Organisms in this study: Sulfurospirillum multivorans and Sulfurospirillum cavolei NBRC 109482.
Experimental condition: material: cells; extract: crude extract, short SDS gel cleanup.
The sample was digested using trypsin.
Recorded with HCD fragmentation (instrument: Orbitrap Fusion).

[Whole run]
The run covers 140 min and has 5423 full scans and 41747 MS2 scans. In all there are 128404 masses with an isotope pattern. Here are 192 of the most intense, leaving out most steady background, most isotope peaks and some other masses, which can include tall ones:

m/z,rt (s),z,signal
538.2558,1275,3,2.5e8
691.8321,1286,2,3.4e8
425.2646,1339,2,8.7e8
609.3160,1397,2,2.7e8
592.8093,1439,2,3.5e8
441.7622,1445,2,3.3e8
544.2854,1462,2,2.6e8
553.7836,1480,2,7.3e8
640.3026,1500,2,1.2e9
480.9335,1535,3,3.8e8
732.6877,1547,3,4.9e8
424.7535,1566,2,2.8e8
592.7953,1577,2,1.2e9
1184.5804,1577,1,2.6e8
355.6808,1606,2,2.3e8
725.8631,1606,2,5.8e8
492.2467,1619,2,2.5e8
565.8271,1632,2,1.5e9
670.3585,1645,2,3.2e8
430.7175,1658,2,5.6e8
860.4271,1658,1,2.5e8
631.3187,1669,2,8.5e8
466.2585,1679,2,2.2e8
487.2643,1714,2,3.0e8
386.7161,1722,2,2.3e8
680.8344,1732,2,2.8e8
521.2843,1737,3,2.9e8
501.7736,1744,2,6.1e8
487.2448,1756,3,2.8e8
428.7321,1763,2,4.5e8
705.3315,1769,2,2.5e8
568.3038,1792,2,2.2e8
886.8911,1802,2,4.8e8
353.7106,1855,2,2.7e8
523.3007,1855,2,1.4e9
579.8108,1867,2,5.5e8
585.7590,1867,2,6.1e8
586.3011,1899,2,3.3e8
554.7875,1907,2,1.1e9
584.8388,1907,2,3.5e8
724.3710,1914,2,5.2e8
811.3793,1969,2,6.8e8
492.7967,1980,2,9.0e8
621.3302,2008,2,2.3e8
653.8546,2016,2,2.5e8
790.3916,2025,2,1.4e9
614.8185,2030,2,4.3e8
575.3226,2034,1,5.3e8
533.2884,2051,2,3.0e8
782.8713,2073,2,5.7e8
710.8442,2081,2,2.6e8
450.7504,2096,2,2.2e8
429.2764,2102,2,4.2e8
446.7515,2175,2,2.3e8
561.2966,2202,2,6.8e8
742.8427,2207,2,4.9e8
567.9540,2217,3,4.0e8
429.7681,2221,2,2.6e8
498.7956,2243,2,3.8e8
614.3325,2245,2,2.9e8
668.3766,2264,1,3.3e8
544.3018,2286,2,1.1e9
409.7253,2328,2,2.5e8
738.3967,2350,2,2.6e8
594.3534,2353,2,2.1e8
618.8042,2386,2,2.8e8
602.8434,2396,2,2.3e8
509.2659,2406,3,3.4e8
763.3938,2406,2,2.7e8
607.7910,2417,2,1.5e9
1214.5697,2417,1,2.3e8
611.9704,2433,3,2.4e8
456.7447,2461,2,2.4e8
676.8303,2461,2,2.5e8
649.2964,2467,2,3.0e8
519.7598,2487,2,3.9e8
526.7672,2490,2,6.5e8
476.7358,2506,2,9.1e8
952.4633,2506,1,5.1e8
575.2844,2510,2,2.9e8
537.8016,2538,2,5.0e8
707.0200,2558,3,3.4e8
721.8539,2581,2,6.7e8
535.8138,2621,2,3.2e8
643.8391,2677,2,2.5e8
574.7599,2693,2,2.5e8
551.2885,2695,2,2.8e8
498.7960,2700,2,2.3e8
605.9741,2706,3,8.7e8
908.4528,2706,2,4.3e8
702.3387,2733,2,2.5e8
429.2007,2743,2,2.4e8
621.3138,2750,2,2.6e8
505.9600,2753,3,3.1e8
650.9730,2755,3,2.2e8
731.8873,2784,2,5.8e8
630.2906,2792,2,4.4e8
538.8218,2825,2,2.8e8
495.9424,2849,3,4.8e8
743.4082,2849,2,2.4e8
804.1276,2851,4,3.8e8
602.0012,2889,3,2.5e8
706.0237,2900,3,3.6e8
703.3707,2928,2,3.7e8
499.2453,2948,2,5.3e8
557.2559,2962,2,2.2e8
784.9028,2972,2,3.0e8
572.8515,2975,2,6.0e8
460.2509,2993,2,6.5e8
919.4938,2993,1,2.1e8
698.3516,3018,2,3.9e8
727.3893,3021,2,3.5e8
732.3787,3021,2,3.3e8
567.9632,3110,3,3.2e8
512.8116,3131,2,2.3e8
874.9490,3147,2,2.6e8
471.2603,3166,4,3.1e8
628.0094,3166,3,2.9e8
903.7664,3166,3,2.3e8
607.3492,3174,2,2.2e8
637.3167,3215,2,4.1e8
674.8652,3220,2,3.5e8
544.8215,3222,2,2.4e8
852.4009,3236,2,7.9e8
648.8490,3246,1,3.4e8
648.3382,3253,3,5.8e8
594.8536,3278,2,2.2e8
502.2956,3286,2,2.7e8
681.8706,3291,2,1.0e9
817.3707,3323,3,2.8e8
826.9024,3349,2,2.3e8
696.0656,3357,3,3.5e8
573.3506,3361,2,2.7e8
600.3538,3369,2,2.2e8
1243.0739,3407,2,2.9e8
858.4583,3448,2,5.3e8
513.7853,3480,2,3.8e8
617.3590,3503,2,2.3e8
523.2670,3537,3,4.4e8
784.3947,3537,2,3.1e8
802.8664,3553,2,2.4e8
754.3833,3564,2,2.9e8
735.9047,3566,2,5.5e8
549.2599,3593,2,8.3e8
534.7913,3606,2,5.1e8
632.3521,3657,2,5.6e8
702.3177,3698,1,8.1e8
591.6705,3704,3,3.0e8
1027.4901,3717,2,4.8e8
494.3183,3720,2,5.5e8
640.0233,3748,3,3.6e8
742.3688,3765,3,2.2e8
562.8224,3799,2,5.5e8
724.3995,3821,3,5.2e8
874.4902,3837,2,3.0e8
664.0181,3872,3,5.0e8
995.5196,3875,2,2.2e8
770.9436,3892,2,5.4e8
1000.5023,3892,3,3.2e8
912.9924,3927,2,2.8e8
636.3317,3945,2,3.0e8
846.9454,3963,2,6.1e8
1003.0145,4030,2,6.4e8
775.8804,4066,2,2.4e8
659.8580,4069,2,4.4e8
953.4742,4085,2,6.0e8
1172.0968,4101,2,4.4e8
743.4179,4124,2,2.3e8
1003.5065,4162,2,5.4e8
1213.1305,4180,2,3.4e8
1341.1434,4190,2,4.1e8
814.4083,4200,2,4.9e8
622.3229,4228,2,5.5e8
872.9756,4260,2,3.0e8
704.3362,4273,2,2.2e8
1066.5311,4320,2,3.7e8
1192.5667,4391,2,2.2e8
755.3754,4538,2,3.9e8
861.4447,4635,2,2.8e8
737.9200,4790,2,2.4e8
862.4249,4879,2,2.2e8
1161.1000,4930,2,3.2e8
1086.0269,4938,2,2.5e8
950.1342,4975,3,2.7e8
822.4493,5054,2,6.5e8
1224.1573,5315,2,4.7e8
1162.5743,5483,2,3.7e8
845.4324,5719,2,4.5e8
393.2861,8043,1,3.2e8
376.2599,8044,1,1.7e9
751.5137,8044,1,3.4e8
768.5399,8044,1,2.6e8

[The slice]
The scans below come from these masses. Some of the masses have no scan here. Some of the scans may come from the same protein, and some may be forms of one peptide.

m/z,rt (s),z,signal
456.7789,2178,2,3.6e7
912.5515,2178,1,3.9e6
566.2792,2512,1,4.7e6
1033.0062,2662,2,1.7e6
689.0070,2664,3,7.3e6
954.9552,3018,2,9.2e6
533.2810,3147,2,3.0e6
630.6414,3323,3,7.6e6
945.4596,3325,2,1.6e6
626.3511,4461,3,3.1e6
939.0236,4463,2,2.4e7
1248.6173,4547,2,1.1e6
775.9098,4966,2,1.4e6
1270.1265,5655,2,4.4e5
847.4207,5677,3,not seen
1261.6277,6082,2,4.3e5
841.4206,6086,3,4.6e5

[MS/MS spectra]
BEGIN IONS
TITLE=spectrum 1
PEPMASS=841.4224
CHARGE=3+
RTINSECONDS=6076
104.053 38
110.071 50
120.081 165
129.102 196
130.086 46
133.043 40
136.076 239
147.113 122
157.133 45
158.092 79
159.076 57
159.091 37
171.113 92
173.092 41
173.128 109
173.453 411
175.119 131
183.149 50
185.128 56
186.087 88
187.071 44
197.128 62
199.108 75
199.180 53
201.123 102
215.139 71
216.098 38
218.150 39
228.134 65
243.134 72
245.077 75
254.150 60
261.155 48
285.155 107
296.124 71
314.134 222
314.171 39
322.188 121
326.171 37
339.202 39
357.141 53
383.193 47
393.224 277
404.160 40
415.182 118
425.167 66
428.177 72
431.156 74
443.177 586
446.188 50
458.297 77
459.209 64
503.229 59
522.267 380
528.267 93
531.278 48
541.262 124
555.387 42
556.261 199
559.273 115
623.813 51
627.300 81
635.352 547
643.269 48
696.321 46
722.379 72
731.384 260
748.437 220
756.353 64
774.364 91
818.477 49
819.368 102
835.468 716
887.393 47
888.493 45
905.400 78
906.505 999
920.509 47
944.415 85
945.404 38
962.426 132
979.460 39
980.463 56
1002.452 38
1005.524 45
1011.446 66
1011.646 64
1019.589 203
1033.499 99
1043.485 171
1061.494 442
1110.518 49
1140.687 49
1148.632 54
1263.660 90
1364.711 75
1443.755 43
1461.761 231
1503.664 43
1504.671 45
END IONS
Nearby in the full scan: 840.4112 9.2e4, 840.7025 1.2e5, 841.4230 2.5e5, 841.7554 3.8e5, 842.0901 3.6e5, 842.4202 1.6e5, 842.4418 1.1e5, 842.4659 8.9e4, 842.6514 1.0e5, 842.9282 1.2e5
Plausible peptides:
* TGSEALSQMGVPTDEIASLLEAFR (99%)
Source protein: Glutathione-regulated potassium-efflux system protein KefC (SMUL_1182, A0AA86DZ61)
Fragment ions: 175.119 (y1), 322.188 (y2), 393.224 (y3), 522.267 (y4), 635.352 (y5), 748.437 (y6), 835.468 (y7), 906.505 (y8), 1019.589 (y9), 1148.632 (y10), 1263.660 (y11), 1364.711 (y12), 1461.761 (y13), 731.384 (y13²⁺), 159.076 (b2), 446.188 (b5), 559.273 (b6), 774.364 (b8), 905.400 (b9), 962.426 (b10), 1061.494 (b11), 1503.664 (b15), 158.092 (y1-NH3), 888.493 (y8-H2O), 1443.755 (y13-H2O), 722.379 (y13-H2O²⁺), 357.141 (b4-H2O), 428.177 (b5-H2O), 541.262 (b6-H2O), 756.353 (b8-H2O), 887.393 (b9-H2O), 944.415 (b10-H2O), 945.404 (b10-NH3), 1043.485 (b11-H2O), 531.278 (a6), 1033.499 (a11), 157.133 (internal AL-CO), 171.113 (internal PT-CO), 173.128 (internal LS-CO), 185.128 (internal AL), 197.128 (internal VP), 199.108 (internal PT), 201.123 (internal LS), 215.139 (internal EI-CO), 216.098 (internal SQ), 243.134 (internal EI), 245.077 (internal DE), 254.150 (internal GVP), 296.124 (internal PTD-H2O), 314.134 (internal PTD), 314.171 (internal EAL), 404.160 (internal SQMG), 443.177 (internal PTDE), 459.209 (internal TDEI), 556.261 (internal PTDEI), 627.300 (internal PTDEIA), 104.053 (imm(M)), 120.081 (imm(F)), 1504.671 (b15 13C)

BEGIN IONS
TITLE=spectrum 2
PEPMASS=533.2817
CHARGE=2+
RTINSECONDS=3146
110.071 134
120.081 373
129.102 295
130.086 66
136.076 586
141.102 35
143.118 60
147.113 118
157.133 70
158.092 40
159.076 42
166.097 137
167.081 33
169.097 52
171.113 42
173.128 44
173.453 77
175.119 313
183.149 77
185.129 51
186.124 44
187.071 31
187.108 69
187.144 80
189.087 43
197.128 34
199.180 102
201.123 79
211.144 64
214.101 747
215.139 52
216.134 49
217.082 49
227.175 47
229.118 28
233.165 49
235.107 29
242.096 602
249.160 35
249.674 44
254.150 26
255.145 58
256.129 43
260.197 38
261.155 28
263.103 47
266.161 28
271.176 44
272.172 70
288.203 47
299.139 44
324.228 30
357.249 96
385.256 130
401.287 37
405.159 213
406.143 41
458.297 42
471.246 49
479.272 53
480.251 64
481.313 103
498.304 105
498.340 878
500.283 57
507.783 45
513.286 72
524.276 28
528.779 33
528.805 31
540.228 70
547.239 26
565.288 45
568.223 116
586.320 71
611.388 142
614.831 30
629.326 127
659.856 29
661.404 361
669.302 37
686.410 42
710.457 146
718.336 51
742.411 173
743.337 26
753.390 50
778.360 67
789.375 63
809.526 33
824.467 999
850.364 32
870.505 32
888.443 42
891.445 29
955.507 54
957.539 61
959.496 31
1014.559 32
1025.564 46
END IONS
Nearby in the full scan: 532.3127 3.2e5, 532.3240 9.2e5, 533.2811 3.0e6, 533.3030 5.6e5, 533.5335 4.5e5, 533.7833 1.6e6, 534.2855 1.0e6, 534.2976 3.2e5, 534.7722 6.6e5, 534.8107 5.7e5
Plausible peptides: not identified

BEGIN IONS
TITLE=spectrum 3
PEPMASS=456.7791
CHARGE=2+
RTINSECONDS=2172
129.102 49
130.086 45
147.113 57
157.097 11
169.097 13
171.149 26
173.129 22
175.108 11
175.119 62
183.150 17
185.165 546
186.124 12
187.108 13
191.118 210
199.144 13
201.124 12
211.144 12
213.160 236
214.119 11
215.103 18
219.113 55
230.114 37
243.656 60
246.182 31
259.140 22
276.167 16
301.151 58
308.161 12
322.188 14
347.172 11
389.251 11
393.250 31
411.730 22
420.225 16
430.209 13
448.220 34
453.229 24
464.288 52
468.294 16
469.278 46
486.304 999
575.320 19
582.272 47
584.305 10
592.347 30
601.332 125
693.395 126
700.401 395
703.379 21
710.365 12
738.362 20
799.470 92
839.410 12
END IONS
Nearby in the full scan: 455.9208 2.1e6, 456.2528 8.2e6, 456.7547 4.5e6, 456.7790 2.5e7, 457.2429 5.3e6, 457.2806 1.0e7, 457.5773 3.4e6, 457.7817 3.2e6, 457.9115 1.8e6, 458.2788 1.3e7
Plausible peptides:
* IVVDPITR (99%)
Source protein: Membrane-bound NiFe hydrogenase large subunit (hydB, A0AA86DZD7)
Fragment ions: 175.119 (y1), 276.167 (y2), 389.251 (y3), 486.304 (y4), 243.656 (y4²⁺), 601.332 (y5), 700.401 (y6), 799.470 (y7), 213.160 (b2), 259.140 (y2-NH3), 468.294 (y4-H2O), 469.278 (y4-NH3), 584.305 (y5-NH3), 185.165 (a2), 171.149 (internal VV-CO), 183.150 (internal PI-CO), 187.108 (internal VD-CO), 199.144 (internal VV), 211.144 (internal PI), 215.103 (internal VD)

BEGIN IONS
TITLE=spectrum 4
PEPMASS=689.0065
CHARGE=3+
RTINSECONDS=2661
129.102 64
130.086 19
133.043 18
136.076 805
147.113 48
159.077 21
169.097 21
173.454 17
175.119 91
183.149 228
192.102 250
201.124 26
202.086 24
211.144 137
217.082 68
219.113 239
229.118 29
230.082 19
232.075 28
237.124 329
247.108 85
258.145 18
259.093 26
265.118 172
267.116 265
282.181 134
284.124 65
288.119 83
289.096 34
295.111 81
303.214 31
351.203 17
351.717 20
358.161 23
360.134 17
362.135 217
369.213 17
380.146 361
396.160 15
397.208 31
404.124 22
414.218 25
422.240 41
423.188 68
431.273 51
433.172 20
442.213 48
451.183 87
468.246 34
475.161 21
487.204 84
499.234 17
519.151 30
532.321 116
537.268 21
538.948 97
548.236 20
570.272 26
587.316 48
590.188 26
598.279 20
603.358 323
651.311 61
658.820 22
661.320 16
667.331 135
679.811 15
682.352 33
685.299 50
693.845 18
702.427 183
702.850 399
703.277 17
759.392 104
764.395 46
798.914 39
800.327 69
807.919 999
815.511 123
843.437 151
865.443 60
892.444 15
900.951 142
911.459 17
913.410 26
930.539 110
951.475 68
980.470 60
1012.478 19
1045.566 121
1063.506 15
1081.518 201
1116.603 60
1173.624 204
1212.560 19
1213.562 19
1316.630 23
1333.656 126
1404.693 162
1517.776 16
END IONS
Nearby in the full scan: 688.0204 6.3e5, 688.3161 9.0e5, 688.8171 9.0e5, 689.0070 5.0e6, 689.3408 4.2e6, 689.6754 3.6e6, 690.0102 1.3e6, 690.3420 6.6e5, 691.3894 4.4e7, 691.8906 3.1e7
Plausible peptides:
* YTDAPIAC[Carbamidomethyl]GADDLVATQKR (99%)
Source protein: Membrane-bound NiFe hydrogenase large subunit (hydB, A0AA86DZD7)
Fragment ions: 175.119 (y1), 303.214 (y2), 431.273 (y3), 532.321 (y4), 603.358 (y5), 702.427 (y6), 351.717 (y6²⁺), 815.511 (y7), 930.539 (y8), 1045.566 (y9), 1116.603 (y10), 1173.624 (y11), 587.316 (y11²⁺), 1333.656 (y12), 667.331 (y12²⁺), 1404.693 (y13), 702.850 (y13²⁺), 1517.776 (y14), 759.392 (y14²⁺), 807.919 (y15²⁺), 843.437 (y16²⁺), 900.951 (y17²⁺), 951.475 (y18²⁺), 265.118 (b2), 380.146 (b3), 451.183 (b4), 548.236 (b5), 661.320 (b6), 1316.630 (y12-NH3), 658.820 (y12-NH3²⁺), 693.845 (y13-H2O²⁺), 798.914 (y15-H2O²⁺), 892.444 (y17-NH3²⁺), 247.108 (b2-H2O), 362.135 (b3-H2O), 433.172 (b4-H2O), 237.124 (a2), 423.188 (a4), 169.097 (internal AP), 183.149 (internal PI-CO), 201.124 (internal DL-CO), 211.144 (internal PI), 217.082 (internal TD), 229.118 (internal DL), 232.075 (internal AC[Carbamidomethyl]), 282.181 (internal API), 284.124 (internal DAP), 288.119 (internal TDA), 289.096 (internal AC[Carbamidomethyl]G), 360.134 (internal AC[Carbamidomethyl]GA), 397.208 (internal DAPI), 404.124 (internal C[Carbamidomethyl]GAD), 442.213 (internal PIAC[Carbamidomethyl]), 499.234 (internal PIAC[Carbamidomethyl]G), 570.272 (internal PIAC[Carbamidomethyl]GA), 133.043 (imm(C(cam))), 136.076 (imm(Y))

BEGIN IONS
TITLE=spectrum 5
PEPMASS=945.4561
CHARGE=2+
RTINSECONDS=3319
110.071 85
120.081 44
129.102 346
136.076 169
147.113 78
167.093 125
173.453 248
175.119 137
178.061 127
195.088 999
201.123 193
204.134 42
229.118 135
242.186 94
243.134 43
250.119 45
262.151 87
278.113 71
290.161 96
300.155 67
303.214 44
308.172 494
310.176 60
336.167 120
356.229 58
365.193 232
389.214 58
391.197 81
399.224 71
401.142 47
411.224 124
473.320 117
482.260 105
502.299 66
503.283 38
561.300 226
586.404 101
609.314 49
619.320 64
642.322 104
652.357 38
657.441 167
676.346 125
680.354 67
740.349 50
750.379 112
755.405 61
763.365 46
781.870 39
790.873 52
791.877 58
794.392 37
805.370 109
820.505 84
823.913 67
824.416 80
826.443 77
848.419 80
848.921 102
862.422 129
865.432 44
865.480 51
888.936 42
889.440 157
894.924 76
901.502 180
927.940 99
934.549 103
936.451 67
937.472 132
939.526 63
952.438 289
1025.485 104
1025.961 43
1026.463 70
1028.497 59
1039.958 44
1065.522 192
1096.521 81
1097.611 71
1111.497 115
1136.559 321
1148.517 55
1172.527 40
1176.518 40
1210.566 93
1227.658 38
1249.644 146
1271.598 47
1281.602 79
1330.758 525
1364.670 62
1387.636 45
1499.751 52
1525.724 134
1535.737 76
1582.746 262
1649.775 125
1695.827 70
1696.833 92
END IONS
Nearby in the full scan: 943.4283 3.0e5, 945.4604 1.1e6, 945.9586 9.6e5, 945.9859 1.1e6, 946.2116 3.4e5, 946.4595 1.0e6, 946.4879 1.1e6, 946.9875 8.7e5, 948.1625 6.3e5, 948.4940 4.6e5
Plausible peptides:
* GHLGPFANAYWGHATYK (99%)
Source protein: Membrane-bound NiFe hydrogenase large subunit (hydB, A0AA86DZD7)
Fragment ions: 147.113 (y1), 310.176 (y2), 411.224 (y3), 482.260 (y4), 619.320 (y5), 676.346 (y6), 862.422 (y7), 1025.485 (y8), 1096.521 (y9), 1210.566 (y10), 1281.602 (y11), 1525.724 (y13), 763.365 (y13²⁺), 1582.746 (y14), 791.877 (y14²⁺), 1695.827 (y15), 848.419 (y15²⁺), 195.088 (b2), 308.172 (b3), 365.193 (b4), 609.314 (b6), 680.354 (b7), 794.392 (b8), 865.432 (b9), 1028.497 (b10), 1271.598 (b12), 740.349 (b14²⁺), 790.873 (b15²⁺), 129.102 (y1-H2O), 290.161 (b3-H2O), 781.870 (b15-H2O²⁺), 167.093 (a2), 652.357 (a7), 936.451 (parent-H2O²⁺), 110.071 (imm(H)), 120.081 (imm(F)), 136.076 (imm(Y)), 848.921 (y15²⁺ 13C), 1696.833 (y15 13C)
Probably co-isolated: IKNGNDIAIFEDGLESR (2+, m/z 945.98): 175.119 (y1), 242.186 (b2), 262.151 (y2), 356.229 (b3), 561.300 (y5), 642.322 (b6), 755.405 (b7), 805.370 (y7), 826.443 (b8), 939.526 (b9), 952.438 (y8), 1065.522 (y9), 1136.559 (y10), 1249.644 (y11), 1364.670 (y12), 1535.737 (y14), 1649.775 (y15)

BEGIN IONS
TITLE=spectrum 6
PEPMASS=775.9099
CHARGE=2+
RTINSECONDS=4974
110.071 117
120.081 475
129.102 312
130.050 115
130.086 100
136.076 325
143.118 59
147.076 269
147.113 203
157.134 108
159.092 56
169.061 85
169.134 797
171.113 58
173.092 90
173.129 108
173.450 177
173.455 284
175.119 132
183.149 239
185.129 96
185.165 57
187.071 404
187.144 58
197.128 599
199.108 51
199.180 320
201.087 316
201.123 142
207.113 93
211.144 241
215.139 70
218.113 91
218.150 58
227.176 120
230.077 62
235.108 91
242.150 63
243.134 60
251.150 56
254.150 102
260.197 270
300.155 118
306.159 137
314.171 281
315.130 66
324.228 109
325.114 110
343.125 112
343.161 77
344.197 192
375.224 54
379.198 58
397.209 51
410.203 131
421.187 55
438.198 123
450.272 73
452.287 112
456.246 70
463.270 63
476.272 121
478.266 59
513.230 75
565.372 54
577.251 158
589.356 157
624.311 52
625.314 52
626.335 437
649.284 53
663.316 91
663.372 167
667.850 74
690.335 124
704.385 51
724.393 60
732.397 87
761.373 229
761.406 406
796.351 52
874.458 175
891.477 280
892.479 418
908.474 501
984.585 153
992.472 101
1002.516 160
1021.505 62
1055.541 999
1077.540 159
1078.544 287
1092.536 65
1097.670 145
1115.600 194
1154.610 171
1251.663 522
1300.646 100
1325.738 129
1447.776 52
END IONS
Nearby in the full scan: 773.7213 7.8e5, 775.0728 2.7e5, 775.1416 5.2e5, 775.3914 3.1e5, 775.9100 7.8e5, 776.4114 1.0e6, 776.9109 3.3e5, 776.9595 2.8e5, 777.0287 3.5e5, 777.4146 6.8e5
Plausible peptides:
* EGLPVFFGDITDLK (99%)
Source protein: Glutathione-regulated potassium-efflux system protein KefC (SMUL_1182, A0AA86DZ61)
Fragment ions: 147.113 (y1), 260.197 (y2), 375.224 (y3), 476.272 (y4), 589.356 (y5), 704.385 (y6), 761.406 (y7), 908.474 (y8), 1055.541 (y9), 1154.610 (y10), 1251.663 (y11), 626.335 (y11²⁺), 187.071 (b2), 300.155 (b3), 397.209 (b4), 129.102 (y1-H2O), 130.086 (y1-NH3), 169.061 (b2-H2O), 379.198 (b4-H2O), 478.266 (b5-H2O), 344.197 (internal PVF), 663.316 (internal PVFFGD), 120.081 (imm(F))

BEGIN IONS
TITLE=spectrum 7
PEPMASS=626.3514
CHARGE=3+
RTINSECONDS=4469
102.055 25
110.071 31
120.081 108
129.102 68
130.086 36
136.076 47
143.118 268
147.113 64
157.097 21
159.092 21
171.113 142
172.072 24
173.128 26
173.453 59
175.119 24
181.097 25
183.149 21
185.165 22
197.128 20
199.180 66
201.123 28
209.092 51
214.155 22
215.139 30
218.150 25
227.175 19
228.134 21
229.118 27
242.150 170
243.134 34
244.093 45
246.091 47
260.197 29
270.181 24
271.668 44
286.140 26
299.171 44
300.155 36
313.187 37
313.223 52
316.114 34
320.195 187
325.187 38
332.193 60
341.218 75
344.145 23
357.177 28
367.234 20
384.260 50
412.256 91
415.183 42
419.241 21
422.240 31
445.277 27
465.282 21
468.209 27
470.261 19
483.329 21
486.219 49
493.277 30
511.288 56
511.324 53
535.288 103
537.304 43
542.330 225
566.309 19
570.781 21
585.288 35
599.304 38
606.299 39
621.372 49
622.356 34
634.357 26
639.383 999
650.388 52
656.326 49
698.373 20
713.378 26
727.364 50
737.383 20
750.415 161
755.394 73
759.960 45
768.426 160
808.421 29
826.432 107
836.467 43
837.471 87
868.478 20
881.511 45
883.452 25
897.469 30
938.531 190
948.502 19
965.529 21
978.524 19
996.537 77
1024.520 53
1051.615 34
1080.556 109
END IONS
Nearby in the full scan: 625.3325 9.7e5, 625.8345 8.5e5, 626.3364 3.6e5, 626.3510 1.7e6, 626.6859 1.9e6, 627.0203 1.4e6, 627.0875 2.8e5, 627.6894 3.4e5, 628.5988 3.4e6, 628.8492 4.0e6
Plausible peptides:
* AGIVAVEDALGIEPPLNAK (99%)
Source protein: Membrane-bound NiFe hydrogenase large subunit (hydB, A0AA86DZD7)
Fragment ions: 147.113 (y1), 218.150 (y2), 332.193 (y3), 445.277 (y4), 542.330 (y5), 271.668 (y5²⁺), 639.383 (y6), 320.195 (y6²⁺), 768.426 (y7), 881.511 (y8), 938.531 (y9), 1051.615 (y10), 242.150 (b3), 341.218 (b4), 412.256 (b5), 511.324 (b6), 755.394 (b8), 826.432 (b9), 996.537 (b11), 129.102 (y1-H2O), 130.086 (y1-NH3), 201.123 (y2-NH3), 750.415 (y7-H2O), 622.356 (b7-H2O), 737.383 (b8-H2O), 808.421 (b9-H2O), 978.524 (b11-H2O), 214.155 (a3), 313.223 (a4), 384.260 (a5), 483.329 (a6), 215.139 (internal IE-CO), 228.134 (internal LN), 229.118 (internal VE), 243.134 (internal IE), 270.181 (internal GIV), 299.171 (internal LNA), 300.155 (internal AVE), 316.114 (internal EDA), 325.187 (internal PLN), 344.145 (internal VED), 357.177 (internal DALG), 415.183 (internal AVED), 422.240 (internal PPLN), 493.277 (internal PPLNA), 102.055 (imm(E))
Probably co-isolated: GIDQWINYLK (2+, m/z 625.33): 171.113 (b2), 260.197 (y2), 286.140 (b3), 537.304 (y4), 650.388 (y5), 836.467 (y6)

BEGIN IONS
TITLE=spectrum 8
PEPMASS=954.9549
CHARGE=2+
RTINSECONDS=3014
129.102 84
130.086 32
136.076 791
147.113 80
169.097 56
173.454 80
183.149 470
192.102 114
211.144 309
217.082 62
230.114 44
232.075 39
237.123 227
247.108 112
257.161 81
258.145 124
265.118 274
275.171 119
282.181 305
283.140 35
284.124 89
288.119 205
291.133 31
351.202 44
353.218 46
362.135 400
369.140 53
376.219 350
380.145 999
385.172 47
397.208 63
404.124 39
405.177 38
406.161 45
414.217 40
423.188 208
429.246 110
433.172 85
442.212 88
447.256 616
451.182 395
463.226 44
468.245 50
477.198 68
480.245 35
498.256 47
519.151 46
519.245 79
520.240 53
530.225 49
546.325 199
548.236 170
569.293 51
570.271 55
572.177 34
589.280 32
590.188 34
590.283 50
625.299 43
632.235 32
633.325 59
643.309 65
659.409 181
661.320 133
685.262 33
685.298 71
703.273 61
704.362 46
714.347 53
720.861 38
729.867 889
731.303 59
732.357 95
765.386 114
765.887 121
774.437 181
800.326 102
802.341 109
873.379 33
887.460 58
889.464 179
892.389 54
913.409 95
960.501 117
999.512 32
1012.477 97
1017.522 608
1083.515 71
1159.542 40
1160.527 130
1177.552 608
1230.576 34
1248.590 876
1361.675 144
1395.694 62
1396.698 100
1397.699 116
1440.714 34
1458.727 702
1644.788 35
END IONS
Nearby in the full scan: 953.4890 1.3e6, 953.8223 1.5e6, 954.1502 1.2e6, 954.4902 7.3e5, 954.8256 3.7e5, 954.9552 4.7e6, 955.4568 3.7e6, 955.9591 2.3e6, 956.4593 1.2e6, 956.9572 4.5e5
Against scan 4, this peptide measures about 156.10 Da lighter. Recurring here: that scan's b2, b3, b4, b5 and b6. Moved by the same mass: that scan's y2 to 147.113 (y1 here), y3 to 275.171 (y2 here), y4 to 376.219 (y3 here), y5 to 447.256 (y4 here), y6 to 546.325 (y5 here).
Plausible peptides:
* YTDAPIAC[Carbamidomethyl]GADDLVATQK (99%)
Source protein: Membrane-bound NiFe hydrogenase large subunit (hydB, A0AA86DZD7)
Fragment ions: 147.113 (y1), 275.171 (y2), 376.219 (y3), 447.256 (y4), 546.325 (y5), 659.409 (y6), 774.437 (y7), 889.464 (y8), 960.501 (y9), 1017.522 (y10), 1177.552 (y11), 589.280 (y11²⁺), 1248.590 (y12), 1361.675 (y13), 1458.727 (y14), 729.867 (y14²⁺), 765.386 (y15²⁺), 1644.788 (y16), 265.118 (b2), 380.145 (b3), 451.182 (b4), 548.236 (b5), 661.320 (b6), 732.357 (b7), 892.389 (b8), 129.102 (y1-H2O), 130.086 (y1-NH3), 257.161 (y2-H2O), 258.145 (y2-NH3), 429.246 (y4-H2O), 999.512 (y10-H2O), 1159.542 (y11-H2O), 1160.527 (y11-NH3), 1230.576 (y12-H2O), 1440.714 (y14-H2O), 720.861 (y14-H2O²⁺), 247.108 (b2-H2O), 362.135 (b3-H2O), 433.172 (b4-H2O), 530.225 (b5-H2O), 643.309 (b6-H2O), 714.347 (b7-H2O), 237.123 (a2), 423.188 (a4), 520.240 (a5), 633.325 (a6), 704.362 (a7), 169.097 (internal AP), 183.149 (internal PI-CO), 211.144 (internal PI), 217.082 (internal TD), 230.114 (internal TQ), 232.075 (internal AC[Carbamidomethyl]), 282.181 (internal API), 284.124 (internal DAP), 288.119 (internal TDA), 353.218 (internal APIA), 385.172 (internal TDAP), 397.208 (internal DAPI), 404.124 (internal C[Carbamidomethyl]GAD), 442.212 (internal PIAC[Carbamidomethyl]), 570.271 (internal PIAC[Carbamidomethyl]GA), 136.076 (imm(Y)), 765.887 (y15²⁺ 13C)

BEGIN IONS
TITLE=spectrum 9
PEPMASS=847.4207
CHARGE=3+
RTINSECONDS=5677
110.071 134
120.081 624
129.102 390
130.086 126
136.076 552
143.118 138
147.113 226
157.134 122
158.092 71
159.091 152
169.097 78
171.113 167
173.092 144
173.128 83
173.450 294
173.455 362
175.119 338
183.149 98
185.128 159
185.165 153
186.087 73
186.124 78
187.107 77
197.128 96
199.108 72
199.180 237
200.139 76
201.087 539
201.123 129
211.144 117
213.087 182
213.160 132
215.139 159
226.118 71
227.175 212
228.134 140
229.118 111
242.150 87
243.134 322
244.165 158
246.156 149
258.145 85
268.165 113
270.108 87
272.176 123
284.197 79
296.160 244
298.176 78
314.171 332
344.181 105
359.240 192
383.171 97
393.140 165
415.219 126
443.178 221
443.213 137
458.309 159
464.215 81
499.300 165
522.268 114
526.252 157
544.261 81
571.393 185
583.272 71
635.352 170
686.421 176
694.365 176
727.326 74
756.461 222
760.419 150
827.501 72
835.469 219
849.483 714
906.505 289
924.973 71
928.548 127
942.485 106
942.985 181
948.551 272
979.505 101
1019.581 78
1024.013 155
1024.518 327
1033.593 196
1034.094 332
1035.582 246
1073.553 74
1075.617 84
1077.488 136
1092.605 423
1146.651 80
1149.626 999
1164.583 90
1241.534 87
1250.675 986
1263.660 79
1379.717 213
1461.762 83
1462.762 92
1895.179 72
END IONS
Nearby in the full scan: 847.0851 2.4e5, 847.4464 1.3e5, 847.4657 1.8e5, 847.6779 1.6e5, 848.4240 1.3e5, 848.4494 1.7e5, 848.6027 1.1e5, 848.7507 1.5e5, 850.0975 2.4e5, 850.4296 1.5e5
Plausible peptides:
* TGSEALSQM[Oxidation]GVPTDEIASLLEAFR as its M+2 isotope (90%)
Source protein: Glutathione-regulated potassium-efflux system protein KefC (SMUL_1182, A0AA86DZ61)
Fragment ions: 175.119 (y1), 522.268 (y4), 635.352 (y5), 835.469 (y7), 906.505 (y8), 1019.581 (y9), 1263.660 (y11), 1461.762 (y13), 1077.488 (b11), 158.092 (y1-NH3), 1073.553 (y20-H2O²⁺), 120.081 (imm(F)), 1462.762 (y13 13C)

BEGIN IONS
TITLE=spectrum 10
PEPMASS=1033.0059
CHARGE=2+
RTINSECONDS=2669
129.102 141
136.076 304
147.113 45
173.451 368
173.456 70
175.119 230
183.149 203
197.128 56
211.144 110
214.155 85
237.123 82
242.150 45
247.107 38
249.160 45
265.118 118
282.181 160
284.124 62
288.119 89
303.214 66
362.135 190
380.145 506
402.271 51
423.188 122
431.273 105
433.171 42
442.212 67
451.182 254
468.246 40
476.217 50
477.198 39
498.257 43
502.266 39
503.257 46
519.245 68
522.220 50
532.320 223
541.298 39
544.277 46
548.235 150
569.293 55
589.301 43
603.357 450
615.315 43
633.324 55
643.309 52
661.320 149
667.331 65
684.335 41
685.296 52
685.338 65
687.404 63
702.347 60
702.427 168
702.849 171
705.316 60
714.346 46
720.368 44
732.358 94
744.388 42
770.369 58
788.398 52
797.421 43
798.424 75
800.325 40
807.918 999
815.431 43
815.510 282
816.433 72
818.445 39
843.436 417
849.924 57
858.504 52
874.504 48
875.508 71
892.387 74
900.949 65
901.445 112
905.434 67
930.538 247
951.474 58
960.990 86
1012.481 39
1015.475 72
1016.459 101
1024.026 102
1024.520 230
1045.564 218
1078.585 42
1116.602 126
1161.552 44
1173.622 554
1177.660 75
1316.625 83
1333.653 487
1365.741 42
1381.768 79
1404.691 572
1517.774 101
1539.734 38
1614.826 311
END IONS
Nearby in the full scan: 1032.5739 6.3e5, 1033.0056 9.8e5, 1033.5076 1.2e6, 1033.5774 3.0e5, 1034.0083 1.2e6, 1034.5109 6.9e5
The same neutral mass as scan 4, at another charge and at about the same time. Recurring here: scan 4's y12²⁺, y13, y13²⁺, y14, y15²⁺, y16²⁺, y17²⁺ and y18²⁺.
Plausible peptides:
* YTDAPIAC[Carbamidomethyl]GADDLVATQKR (99%)
Source protein: Membrane-bound NiFe hydrogenase large subunit (hydB, A0AA86DZD7)
Fragment ions: 175.119 (y1), 303.214 (y2), 431.273 (y3), 532.320 (y4), 603.357 (y5), 702.427 (y6), 815.510 (y7), 930.538 (y8), 1045.564 (y9), 1116.602 (y10), 1173.622 (y11), 1333.653 (y12), 667.331 (y12²⁺), 1404.691 (y13), 702.849 (y13²⁺), 1517.774 (y14), 1614.826 (y15), 807.918 (y15²⁺), 843.436 (y16²⁺), 900.949 (y17²⁺), 951.474 (y18²⁺), 265.118 (b2), 380.145 (b3), 451.182 (b4), 548.235 (b5), 661.320 (b6), 732.358 (b7), 892.387 (b8), 1316.625 (y12-NH3), 247.107 (b2-H2O), 362.135 (b3-H2O), 433.171 (b4-H2O), 643.309 (b6-H2O), 714.346 (b7-H2O), 237.123 (a2), 423.188 (a4), 633.324 (a6), 183.149 (internal PI-CO), 211.144 (internal PI), 282.181 (internal API), 284.124 (internal DAP), 288.119 (internal TDA), 442.212 (internal PIAC[Carbamidomethyl]), 136.076 (imm(Y)), 901.445 (y17²⁺ 13C)

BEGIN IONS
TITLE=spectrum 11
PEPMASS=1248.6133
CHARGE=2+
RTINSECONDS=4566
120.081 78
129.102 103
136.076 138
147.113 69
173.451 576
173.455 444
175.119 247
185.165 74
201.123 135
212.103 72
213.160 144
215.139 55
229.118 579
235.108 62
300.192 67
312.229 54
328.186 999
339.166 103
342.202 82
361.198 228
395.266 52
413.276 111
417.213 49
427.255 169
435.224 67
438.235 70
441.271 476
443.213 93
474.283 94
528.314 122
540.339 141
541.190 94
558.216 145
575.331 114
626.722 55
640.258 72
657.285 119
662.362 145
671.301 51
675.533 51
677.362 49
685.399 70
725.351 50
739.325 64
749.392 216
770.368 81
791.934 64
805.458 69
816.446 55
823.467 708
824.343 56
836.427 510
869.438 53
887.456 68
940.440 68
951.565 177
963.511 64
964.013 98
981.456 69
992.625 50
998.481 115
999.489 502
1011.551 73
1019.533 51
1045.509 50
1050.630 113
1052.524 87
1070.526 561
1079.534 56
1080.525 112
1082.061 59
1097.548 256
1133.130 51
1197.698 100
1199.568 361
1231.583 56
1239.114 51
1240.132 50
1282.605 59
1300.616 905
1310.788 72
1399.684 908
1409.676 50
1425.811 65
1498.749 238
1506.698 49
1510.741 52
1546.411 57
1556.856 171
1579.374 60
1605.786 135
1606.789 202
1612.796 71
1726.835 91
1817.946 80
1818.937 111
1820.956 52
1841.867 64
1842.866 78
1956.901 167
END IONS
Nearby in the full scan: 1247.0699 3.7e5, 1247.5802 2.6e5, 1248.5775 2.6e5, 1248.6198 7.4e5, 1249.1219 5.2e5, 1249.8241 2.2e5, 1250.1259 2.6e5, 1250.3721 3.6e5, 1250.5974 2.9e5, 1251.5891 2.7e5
Plausible peptides:
* VEVIVDDNNVVTEAYSSSTLWR (99%)
Source protein: Membrane-bound NiFe hydrogenase large subunit (hydB, A0AA86DZD7)
Fragment ions: 175.119 (y1), 361.198 (y2), 474.283 (y3), 575.331 (y4), 662.362 (y5), 749.392 (y6), 836.427 (y7), 999.489 (y8), 1070.526 (y9), 1199.568 (y10), 1300.616 (y11), 1399.684 (y12), 1498.749 (y13), 1612.796 (y14), 1726.835 (y15), 1841.867 (y16), 1956.901 (y17), 229.118 (b2), 328.186 (b3), 441.271 (b4), 540.339 (b5), 998.481 (b9), 1097.548 (b10), 1052.524 (y9-H2O), 1282.605 (y11-H2O), 981.456 (b9-NH3), 1079.534 (b10-H2O), 1080.525 (b10-NH3), 1409.676 (b13-NH3), 201.123 (a2), 300.192 (a3), 413.276 (a4), 185.165 (internal VI-CO), 213.160 (internal VI), 215.139 (internal TL), 235.108 (internal AY), 312.229 (internal VIV), 342.202 (internal EVI), 427.255 (internal VIVD), 443.213 (internal IVDD), 136.076 (imm(Y)), 1842.866 (y16 13C)

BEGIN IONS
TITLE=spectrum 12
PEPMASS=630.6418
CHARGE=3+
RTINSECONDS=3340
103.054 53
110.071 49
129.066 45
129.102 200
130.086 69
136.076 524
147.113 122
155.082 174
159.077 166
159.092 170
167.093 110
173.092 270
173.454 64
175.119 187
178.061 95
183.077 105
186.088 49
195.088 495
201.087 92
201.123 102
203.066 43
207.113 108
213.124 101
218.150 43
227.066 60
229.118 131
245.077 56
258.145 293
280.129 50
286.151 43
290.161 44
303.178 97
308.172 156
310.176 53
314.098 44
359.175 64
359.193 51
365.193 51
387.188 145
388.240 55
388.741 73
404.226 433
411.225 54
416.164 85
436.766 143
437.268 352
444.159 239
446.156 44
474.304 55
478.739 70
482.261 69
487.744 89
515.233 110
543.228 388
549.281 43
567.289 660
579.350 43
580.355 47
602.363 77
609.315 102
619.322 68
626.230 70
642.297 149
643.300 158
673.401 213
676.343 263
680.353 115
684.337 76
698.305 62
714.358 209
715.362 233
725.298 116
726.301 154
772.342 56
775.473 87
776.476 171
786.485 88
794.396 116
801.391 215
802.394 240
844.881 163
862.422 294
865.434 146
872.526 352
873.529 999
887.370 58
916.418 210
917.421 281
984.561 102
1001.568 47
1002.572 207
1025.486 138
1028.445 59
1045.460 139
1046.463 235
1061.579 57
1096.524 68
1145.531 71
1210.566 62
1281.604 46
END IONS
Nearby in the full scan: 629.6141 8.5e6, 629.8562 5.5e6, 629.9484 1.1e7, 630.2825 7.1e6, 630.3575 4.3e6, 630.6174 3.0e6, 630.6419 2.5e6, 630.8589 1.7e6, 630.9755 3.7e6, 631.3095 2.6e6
The same neutral mass as scan 5, in a different charge state and at about the same time. Recurring here: that scan's y4, y5, y6, y7, y8, y9, y10 and y11.
Plausible peptides:
* GHLGPFANAYWGHATYK (99%)
Source protein: Membrane-bound NiFe hydrogenase large subunit (hydB, A0AA86DZD7)
Fragment ions: 147.113 (y1), 310.176 (y2), 411.225 (y3), 482.261 (y4), 619.322 (y5), 676.343 (y6), 862.422 (y7), 1025.486 (y8), 1096.524 (y9), 1210.566 (y10), 1281.604 (y11), 195.088 (b2), 308.172 (b3), 365.193 (b4), 609.315 (b6), 680.353 (b7), 794.396 (b8), 865.434 (b9), 129.102 (y1-H2O), 130.086 (y1-NH3), 290.161 (b3-H2O), 167.093 (a2), 110.071 (imm(H)), 136.076 (imm(Y)), 159.092 (imm(W))

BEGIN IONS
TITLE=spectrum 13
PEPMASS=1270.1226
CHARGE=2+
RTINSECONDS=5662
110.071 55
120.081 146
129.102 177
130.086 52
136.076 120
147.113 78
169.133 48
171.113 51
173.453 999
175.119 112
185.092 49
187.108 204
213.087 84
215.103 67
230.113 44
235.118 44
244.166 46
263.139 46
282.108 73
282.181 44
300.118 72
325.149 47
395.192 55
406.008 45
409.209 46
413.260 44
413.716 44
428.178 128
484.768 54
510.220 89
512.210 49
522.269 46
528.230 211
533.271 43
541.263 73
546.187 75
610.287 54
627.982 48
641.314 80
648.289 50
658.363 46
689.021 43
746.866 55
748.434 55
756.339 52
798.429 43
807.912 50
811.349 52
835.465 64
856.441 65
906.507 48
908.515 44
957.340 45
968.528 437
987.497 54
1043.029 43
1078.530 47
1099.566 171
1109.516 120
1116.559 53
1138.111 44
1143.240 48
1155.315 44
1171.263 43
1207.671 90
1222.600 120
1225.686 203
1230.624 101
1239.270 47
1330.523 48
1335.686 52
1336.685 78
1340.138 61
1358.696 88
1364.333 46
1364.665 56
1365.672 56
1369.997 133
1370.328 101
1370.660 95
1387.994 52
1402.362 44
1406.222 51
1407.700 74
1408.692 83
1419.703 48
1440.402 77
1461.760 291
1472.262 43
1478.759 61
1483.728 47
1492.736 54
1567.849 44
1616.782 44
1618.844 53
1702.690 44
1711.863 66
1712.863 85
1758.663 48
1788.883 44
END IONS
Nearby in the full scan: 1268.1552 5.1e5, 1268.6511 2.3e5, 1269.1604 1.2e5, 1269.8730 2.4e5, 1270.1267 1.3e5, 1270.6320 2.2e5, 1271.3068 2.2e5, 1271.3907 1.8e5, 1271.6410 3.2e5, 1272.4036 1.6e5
Plausible peptides:
* TGSEALSQM[Oxidation]GVPTDEIASLLEAFR as its M+1 isotope (90%)
Source protein: Glutathione-regulated potassium-efflux system protein KefC (SMUL_1182, A0AA86DZ61)
Fragment ions: 175.119 (y1), 522.269 (y4), 748.434 (y6), 835.465 (y7), 906.507 (y8), 1461.760 (y13), 428.178 (b5-H2O), 541.263 (b6-H2O), 120.081 (imm(F))

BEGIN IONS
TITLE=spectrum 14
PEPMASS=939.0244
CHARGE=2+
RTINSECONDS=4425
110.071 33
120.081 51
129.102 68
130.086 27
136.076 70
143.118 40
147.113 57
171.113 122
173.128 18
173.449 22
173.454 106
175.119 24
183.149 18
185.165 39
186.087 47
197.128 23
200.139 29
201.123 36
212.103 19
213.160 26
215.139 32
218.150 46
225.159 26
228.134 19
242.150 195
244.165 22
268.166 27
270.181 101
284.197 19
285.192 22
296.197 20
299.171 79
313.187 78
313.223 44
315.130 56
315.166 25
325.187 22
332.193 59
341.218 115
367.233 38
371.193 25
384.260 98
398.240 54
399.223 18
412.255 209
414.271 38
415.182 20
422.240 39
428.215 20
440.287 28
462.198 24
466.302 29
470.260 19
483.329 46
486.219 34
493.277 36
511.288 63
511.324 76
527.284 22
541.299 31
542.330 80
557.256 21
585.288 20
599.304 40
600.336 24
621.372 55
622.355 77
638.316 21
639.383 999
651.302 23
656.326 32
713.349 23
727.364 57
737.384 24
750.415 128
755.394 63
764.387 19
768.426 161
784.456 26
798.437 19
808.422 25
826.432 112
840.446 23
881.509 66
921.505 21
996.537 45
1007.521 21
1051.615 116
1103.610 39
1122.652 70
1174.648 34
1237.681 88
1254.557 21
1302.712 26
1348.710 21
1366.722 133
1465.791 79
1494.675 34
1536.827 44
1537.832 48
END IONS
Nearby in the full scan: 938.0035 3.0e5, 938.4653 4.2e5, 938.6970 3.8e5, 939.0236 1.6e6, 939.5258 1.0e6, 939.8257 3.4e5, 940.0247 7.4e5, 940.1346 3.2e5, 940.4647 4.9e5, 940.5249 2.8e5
Same neutral mass as scan 7, in a different charge state. Recurring here: that scan's y1, y2, y3, y5, y6, y7, y8 and y10.
Plausible peptides:
* AGIVAVEDALGIEPPLNAK (99%)
Source protein: Membrane-bound NiFe hydrogenase large subunit (hydB, A0AA86DZD7)
Fragment ions: 147.113 (y1), 218.150 (y2), 332.193 (y3), 542.330 (y5), 639.383 (y6), 768.426 (y7), 881.509 (y8), 1051.615 (y10), 1122.652 (y11), 1237.681 (y12), 1366.722 (y13), 1465.791 (y14), 1536.827 (y15), 242.150 (b3), 341.218 (b4), 412.255 (b5), 511.324 (b6), 755.394 (b8), 826.432 (b9), 996.537 (b11), 129.102 (y1-H2O), 130.086 (y1-NH3), 200.139 (y2-H2O), 201.123 (y2-NH3), 315.166 (y3-NH3), 750.415 (y7-H2O), 1348.710 (y13-H2O), 622.355 (b7-H2O), 737.384 (b8-H2O), 808.422 (b9-H2O), 921.505 (b10-H2O), 313.223 (a4), 384.260 (a5), 483.329 (a6), 798.437 (a9), 143.118 (internal GI-CO), 171.113 (internal GI), 185.165 (internal IV-CO), 186.087 (internal NA), 213.160 (internal IV), 228.134 (internal LN), 270.181 (internal GIV), 284.197 (internal IVA), 299.171 (internal LNA), 325.187 (internal PLN), 399.223 (internal VAVE), 415.182 (internal AVED), 422.240 (internal PPLN), 493.277 (internal PPLNA), 1537.832 (y15 13C)

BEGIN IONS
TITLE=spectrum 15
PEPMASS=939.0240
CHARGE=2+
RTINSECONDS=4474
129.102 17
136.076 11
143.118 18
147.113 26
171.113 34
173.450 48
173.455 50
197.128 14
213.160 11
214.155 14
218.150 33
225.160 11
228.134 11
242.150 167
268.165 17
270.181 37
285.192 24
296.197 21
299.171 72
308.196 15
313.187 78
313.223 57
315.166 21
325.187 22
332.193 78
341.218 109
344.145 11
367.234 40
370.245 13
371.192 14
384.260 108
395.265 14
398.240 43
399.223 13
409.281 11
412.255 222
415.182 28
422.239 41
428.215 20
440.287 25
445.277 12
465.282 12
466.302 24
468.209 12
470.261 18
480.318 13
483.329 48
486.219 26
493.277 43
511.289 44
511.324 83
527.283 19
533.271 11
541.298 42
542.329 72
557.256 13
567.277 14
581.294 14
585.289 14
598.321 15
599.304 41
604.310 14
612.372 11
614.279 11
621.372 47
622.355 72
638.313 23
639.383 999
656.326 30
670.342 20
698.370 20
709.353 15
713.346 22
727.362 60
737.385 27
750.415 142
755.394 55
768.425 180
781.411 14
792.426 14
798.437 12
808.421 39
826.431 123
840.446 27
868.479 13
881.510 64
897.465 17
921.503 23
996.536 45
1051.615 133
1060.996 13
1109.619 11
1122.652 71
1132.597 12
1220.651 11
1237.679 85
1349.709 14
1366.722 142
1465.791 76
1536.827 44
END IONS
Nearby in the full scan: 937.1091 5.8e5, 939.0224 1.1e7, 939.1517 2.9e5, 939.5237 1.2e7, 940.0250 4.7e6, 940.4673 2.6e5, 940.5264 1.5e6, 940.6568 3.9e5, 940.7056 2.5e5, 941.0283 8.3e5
The same precursor as scan 14. The peaks in common include scan 14's y7, y8, y10, y11, y12, y13, y14 and y15.
Plausible peptides:
* AGIVAVEDALGIEPPLNAK (99%)
Source protein: Membrane-bound NiFe hydrogenase large subunit (hydB, A0AA86DZD7)
Fragment ions: 147.113 (y1), 218.150 (y2), 332.193 (y3), 445.277 (y4), 542.329 (y5), 639.383 (y6), 768.425 (y7), 881.510 (y8), 1051.615 (y10), 1122.652 (y11), 1237.679 (y12), 1366.722 (y13), 1465.791 (y14), 1536.827 (y15), 242.150 (b3), 341.218 (b4), 412.255 (b5), 511.324 (b6), 755.394 (b8), 826.431 (b9), 996.536 (b11), 1109.619 (b12), 129.102 (y1-H2O), 315.166 (y3-NH3), 750.415 (y7-H2O), 622.355 (b7-H2O), 737.385 (b8-H2O), 808.421 (b9-H2O), 921.503 (b10-H2O), 1220.651 (b13-H2O), 214.155 (a3), 313.223 (a4), 384.260 (a5), 483.329 (a6), 798.437 (a9), 143.118 (internal GI-CO), 171.113 (internal GI), 213.160 (internal IV), 228.134 (internal LN), 270.181 (internal GIV), 299.171 (internal LNA), 308.196 (internal PPL), 325.187 (internal PLN), 344.145 (internal VED), 399.223 (internal VAVE), 415.182 (internal AVED), 422.239 (internal PPLN), 493.277 (internal PPLNA)

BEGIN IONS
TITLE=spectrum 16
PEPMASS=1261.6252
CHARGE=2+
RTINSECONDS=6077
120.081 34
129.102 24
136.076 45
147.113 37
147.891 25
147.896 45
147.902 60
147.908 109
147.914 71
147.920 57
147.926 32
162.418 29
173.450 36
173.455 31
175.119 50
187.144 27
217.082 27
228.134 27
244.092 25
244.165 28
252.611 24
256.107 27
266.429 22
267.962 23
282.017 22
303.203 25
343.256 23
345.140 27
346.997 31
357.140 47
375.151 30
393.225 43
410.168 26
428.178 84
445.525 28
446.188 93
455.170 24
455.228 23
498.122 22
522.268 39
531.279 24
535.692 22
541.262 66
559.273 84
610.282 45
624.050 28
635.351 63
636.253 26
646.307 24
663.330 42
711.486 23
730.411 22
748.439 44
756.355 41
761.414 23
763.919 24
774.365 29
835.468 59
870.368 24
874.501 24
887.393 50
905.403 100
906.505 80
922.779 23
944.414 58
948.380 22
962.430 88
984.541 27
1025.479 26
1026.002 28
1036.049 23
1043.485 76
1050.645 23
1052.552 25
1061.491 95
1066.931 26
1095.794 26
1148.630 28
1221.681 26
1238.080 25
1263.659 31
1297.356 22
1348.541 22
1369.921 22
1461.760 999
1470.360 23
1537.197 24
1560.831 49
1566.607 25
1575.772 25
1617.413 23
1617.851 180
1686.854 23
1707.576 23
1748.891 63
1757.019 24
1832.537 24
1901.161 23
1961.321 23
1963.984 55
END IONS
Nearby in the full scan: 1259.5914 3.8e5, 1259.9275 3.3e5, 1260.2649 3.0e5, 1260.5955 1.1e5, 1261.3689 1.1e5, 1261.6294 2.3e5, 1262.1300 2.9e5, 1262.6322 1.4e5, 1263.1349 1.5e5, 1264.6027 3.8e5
Same neutral mass as scan 1, in a different charge state and at about the same time. Recurring here: that scan's y4, y5, y6, y7, y8, y10, y11 and y13.
Plausible peptides:
* TGSEALSQMGVPTDEIASLLEAFR (99%)
Source protein: Glutathione-regulated potassium-efflux system protein KefC (SMUL_1182, A0AA86DZ61)
Fragment ions: 175.119 (y1), 393.225 (y3), 522.268 (y4), 635.351 (y5), 748.439 (y6), 835.468 (y7), 906.505 (y8), 1148.630 (y10), 1263.659 (y11), 1461.760 (y13), 1560.831 (y14), 1617.851 (y15), 1748.891 (y16), 1963.984 (y18), 375.151 (b4), 446.188 (b5), 559.273 (b6), 646.307 (b7), 774.365 (b8), 905.403 (b9), 962.430 (b10), 1061.491 (b11), 357.140 (b4-H2O), 428.178 (b5-H2O), 541.262 (b6-H2O), 756.355 (b8-H2O), 887.393 (b9-H2O), 944.414 (b10-H2O), 1043.485 (b11-H2O), 531.279 (a6), 217.082 (internal SE), 345.140 (internal GSEA), 120.081 (imm(F))

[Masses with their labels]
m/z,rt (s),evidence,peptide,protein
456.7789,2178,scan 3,IVVDPITR,hydB
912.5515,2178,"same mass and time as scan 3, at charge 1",IVVDPITR,hydB
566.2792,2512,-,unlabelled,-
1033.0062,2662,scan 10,YTDAPIAC[Carbamidomethyl]GADDLVATQKR,hydB
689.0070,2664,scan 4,YTDAPIAC[Carbamidomethyl]GADDLVATQKR,hydB
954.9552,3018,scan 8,YTDAPIAC[Carbamidomethyl]GADDLVATQK,hydB
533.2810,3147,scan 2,unlabelled,-
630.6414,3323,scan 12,GHLGPFANAYWGHATYK,hydB
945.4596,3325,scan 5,GHLGPFANAYWGHATYK,hydB
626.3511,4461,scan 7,AGIVAVEDALGIEPPLNAK,hydB
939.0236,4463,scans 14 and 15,AGIVAVEDALGIEPPLNAK,hydB
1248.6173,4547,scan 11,VEVIVDDNNVVTEAYSSSTLWR,hydB
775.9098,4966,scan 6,EGLPVFFGDITDLK,Glutathione-regulated potassium-efflux system protein KefC (A0AA86DZ61)
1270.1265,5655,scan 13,TGSEALSQM[Oxidation]GVPTDEIASLLEAFR as its M+1 isotope,Glutathione-regulated potassium-efflux system protein KefC (A0AA86DZ61)
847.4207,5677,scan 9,TGSEALSQM[Oxidation]GVPTDEIASLLEAFR as its M+2 isotope,Glutathione-regulated potassium-efflux system protein KefC (A0AA86DZ61)
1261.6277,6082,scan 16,TGSEALSQMGVPTDEIASLLEAFR,Glutathione-regulated potassium-efflux system protein KefC (A0AA86DZ61)
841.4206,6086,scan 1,TGSEALSQMGVPTDEIASLLEAFR,Glutathione-regulated potassium-efflux system protein KefC (A0AA86DZ61)

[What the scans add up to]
- Scans 1, 6, 9, 13 and 16: 2 peptides of Glutathione-regulated potassium-efflux system protein KefC (SMUL_1182, A0AA86DZ61). These scans cover residues 444-457 and 528-551 of its 564 residues.
- Scans 3, 4, 5, 7, 8, 10, 11, 12, 14 and 15: 6 peptides of Membrane-bound NiFe hydrogenase large subunit (hydB, A0AA86DZD7). These scans cover residues 5-12, 19-40, 72-90, 138-156 and 164-180 of its 582 residues.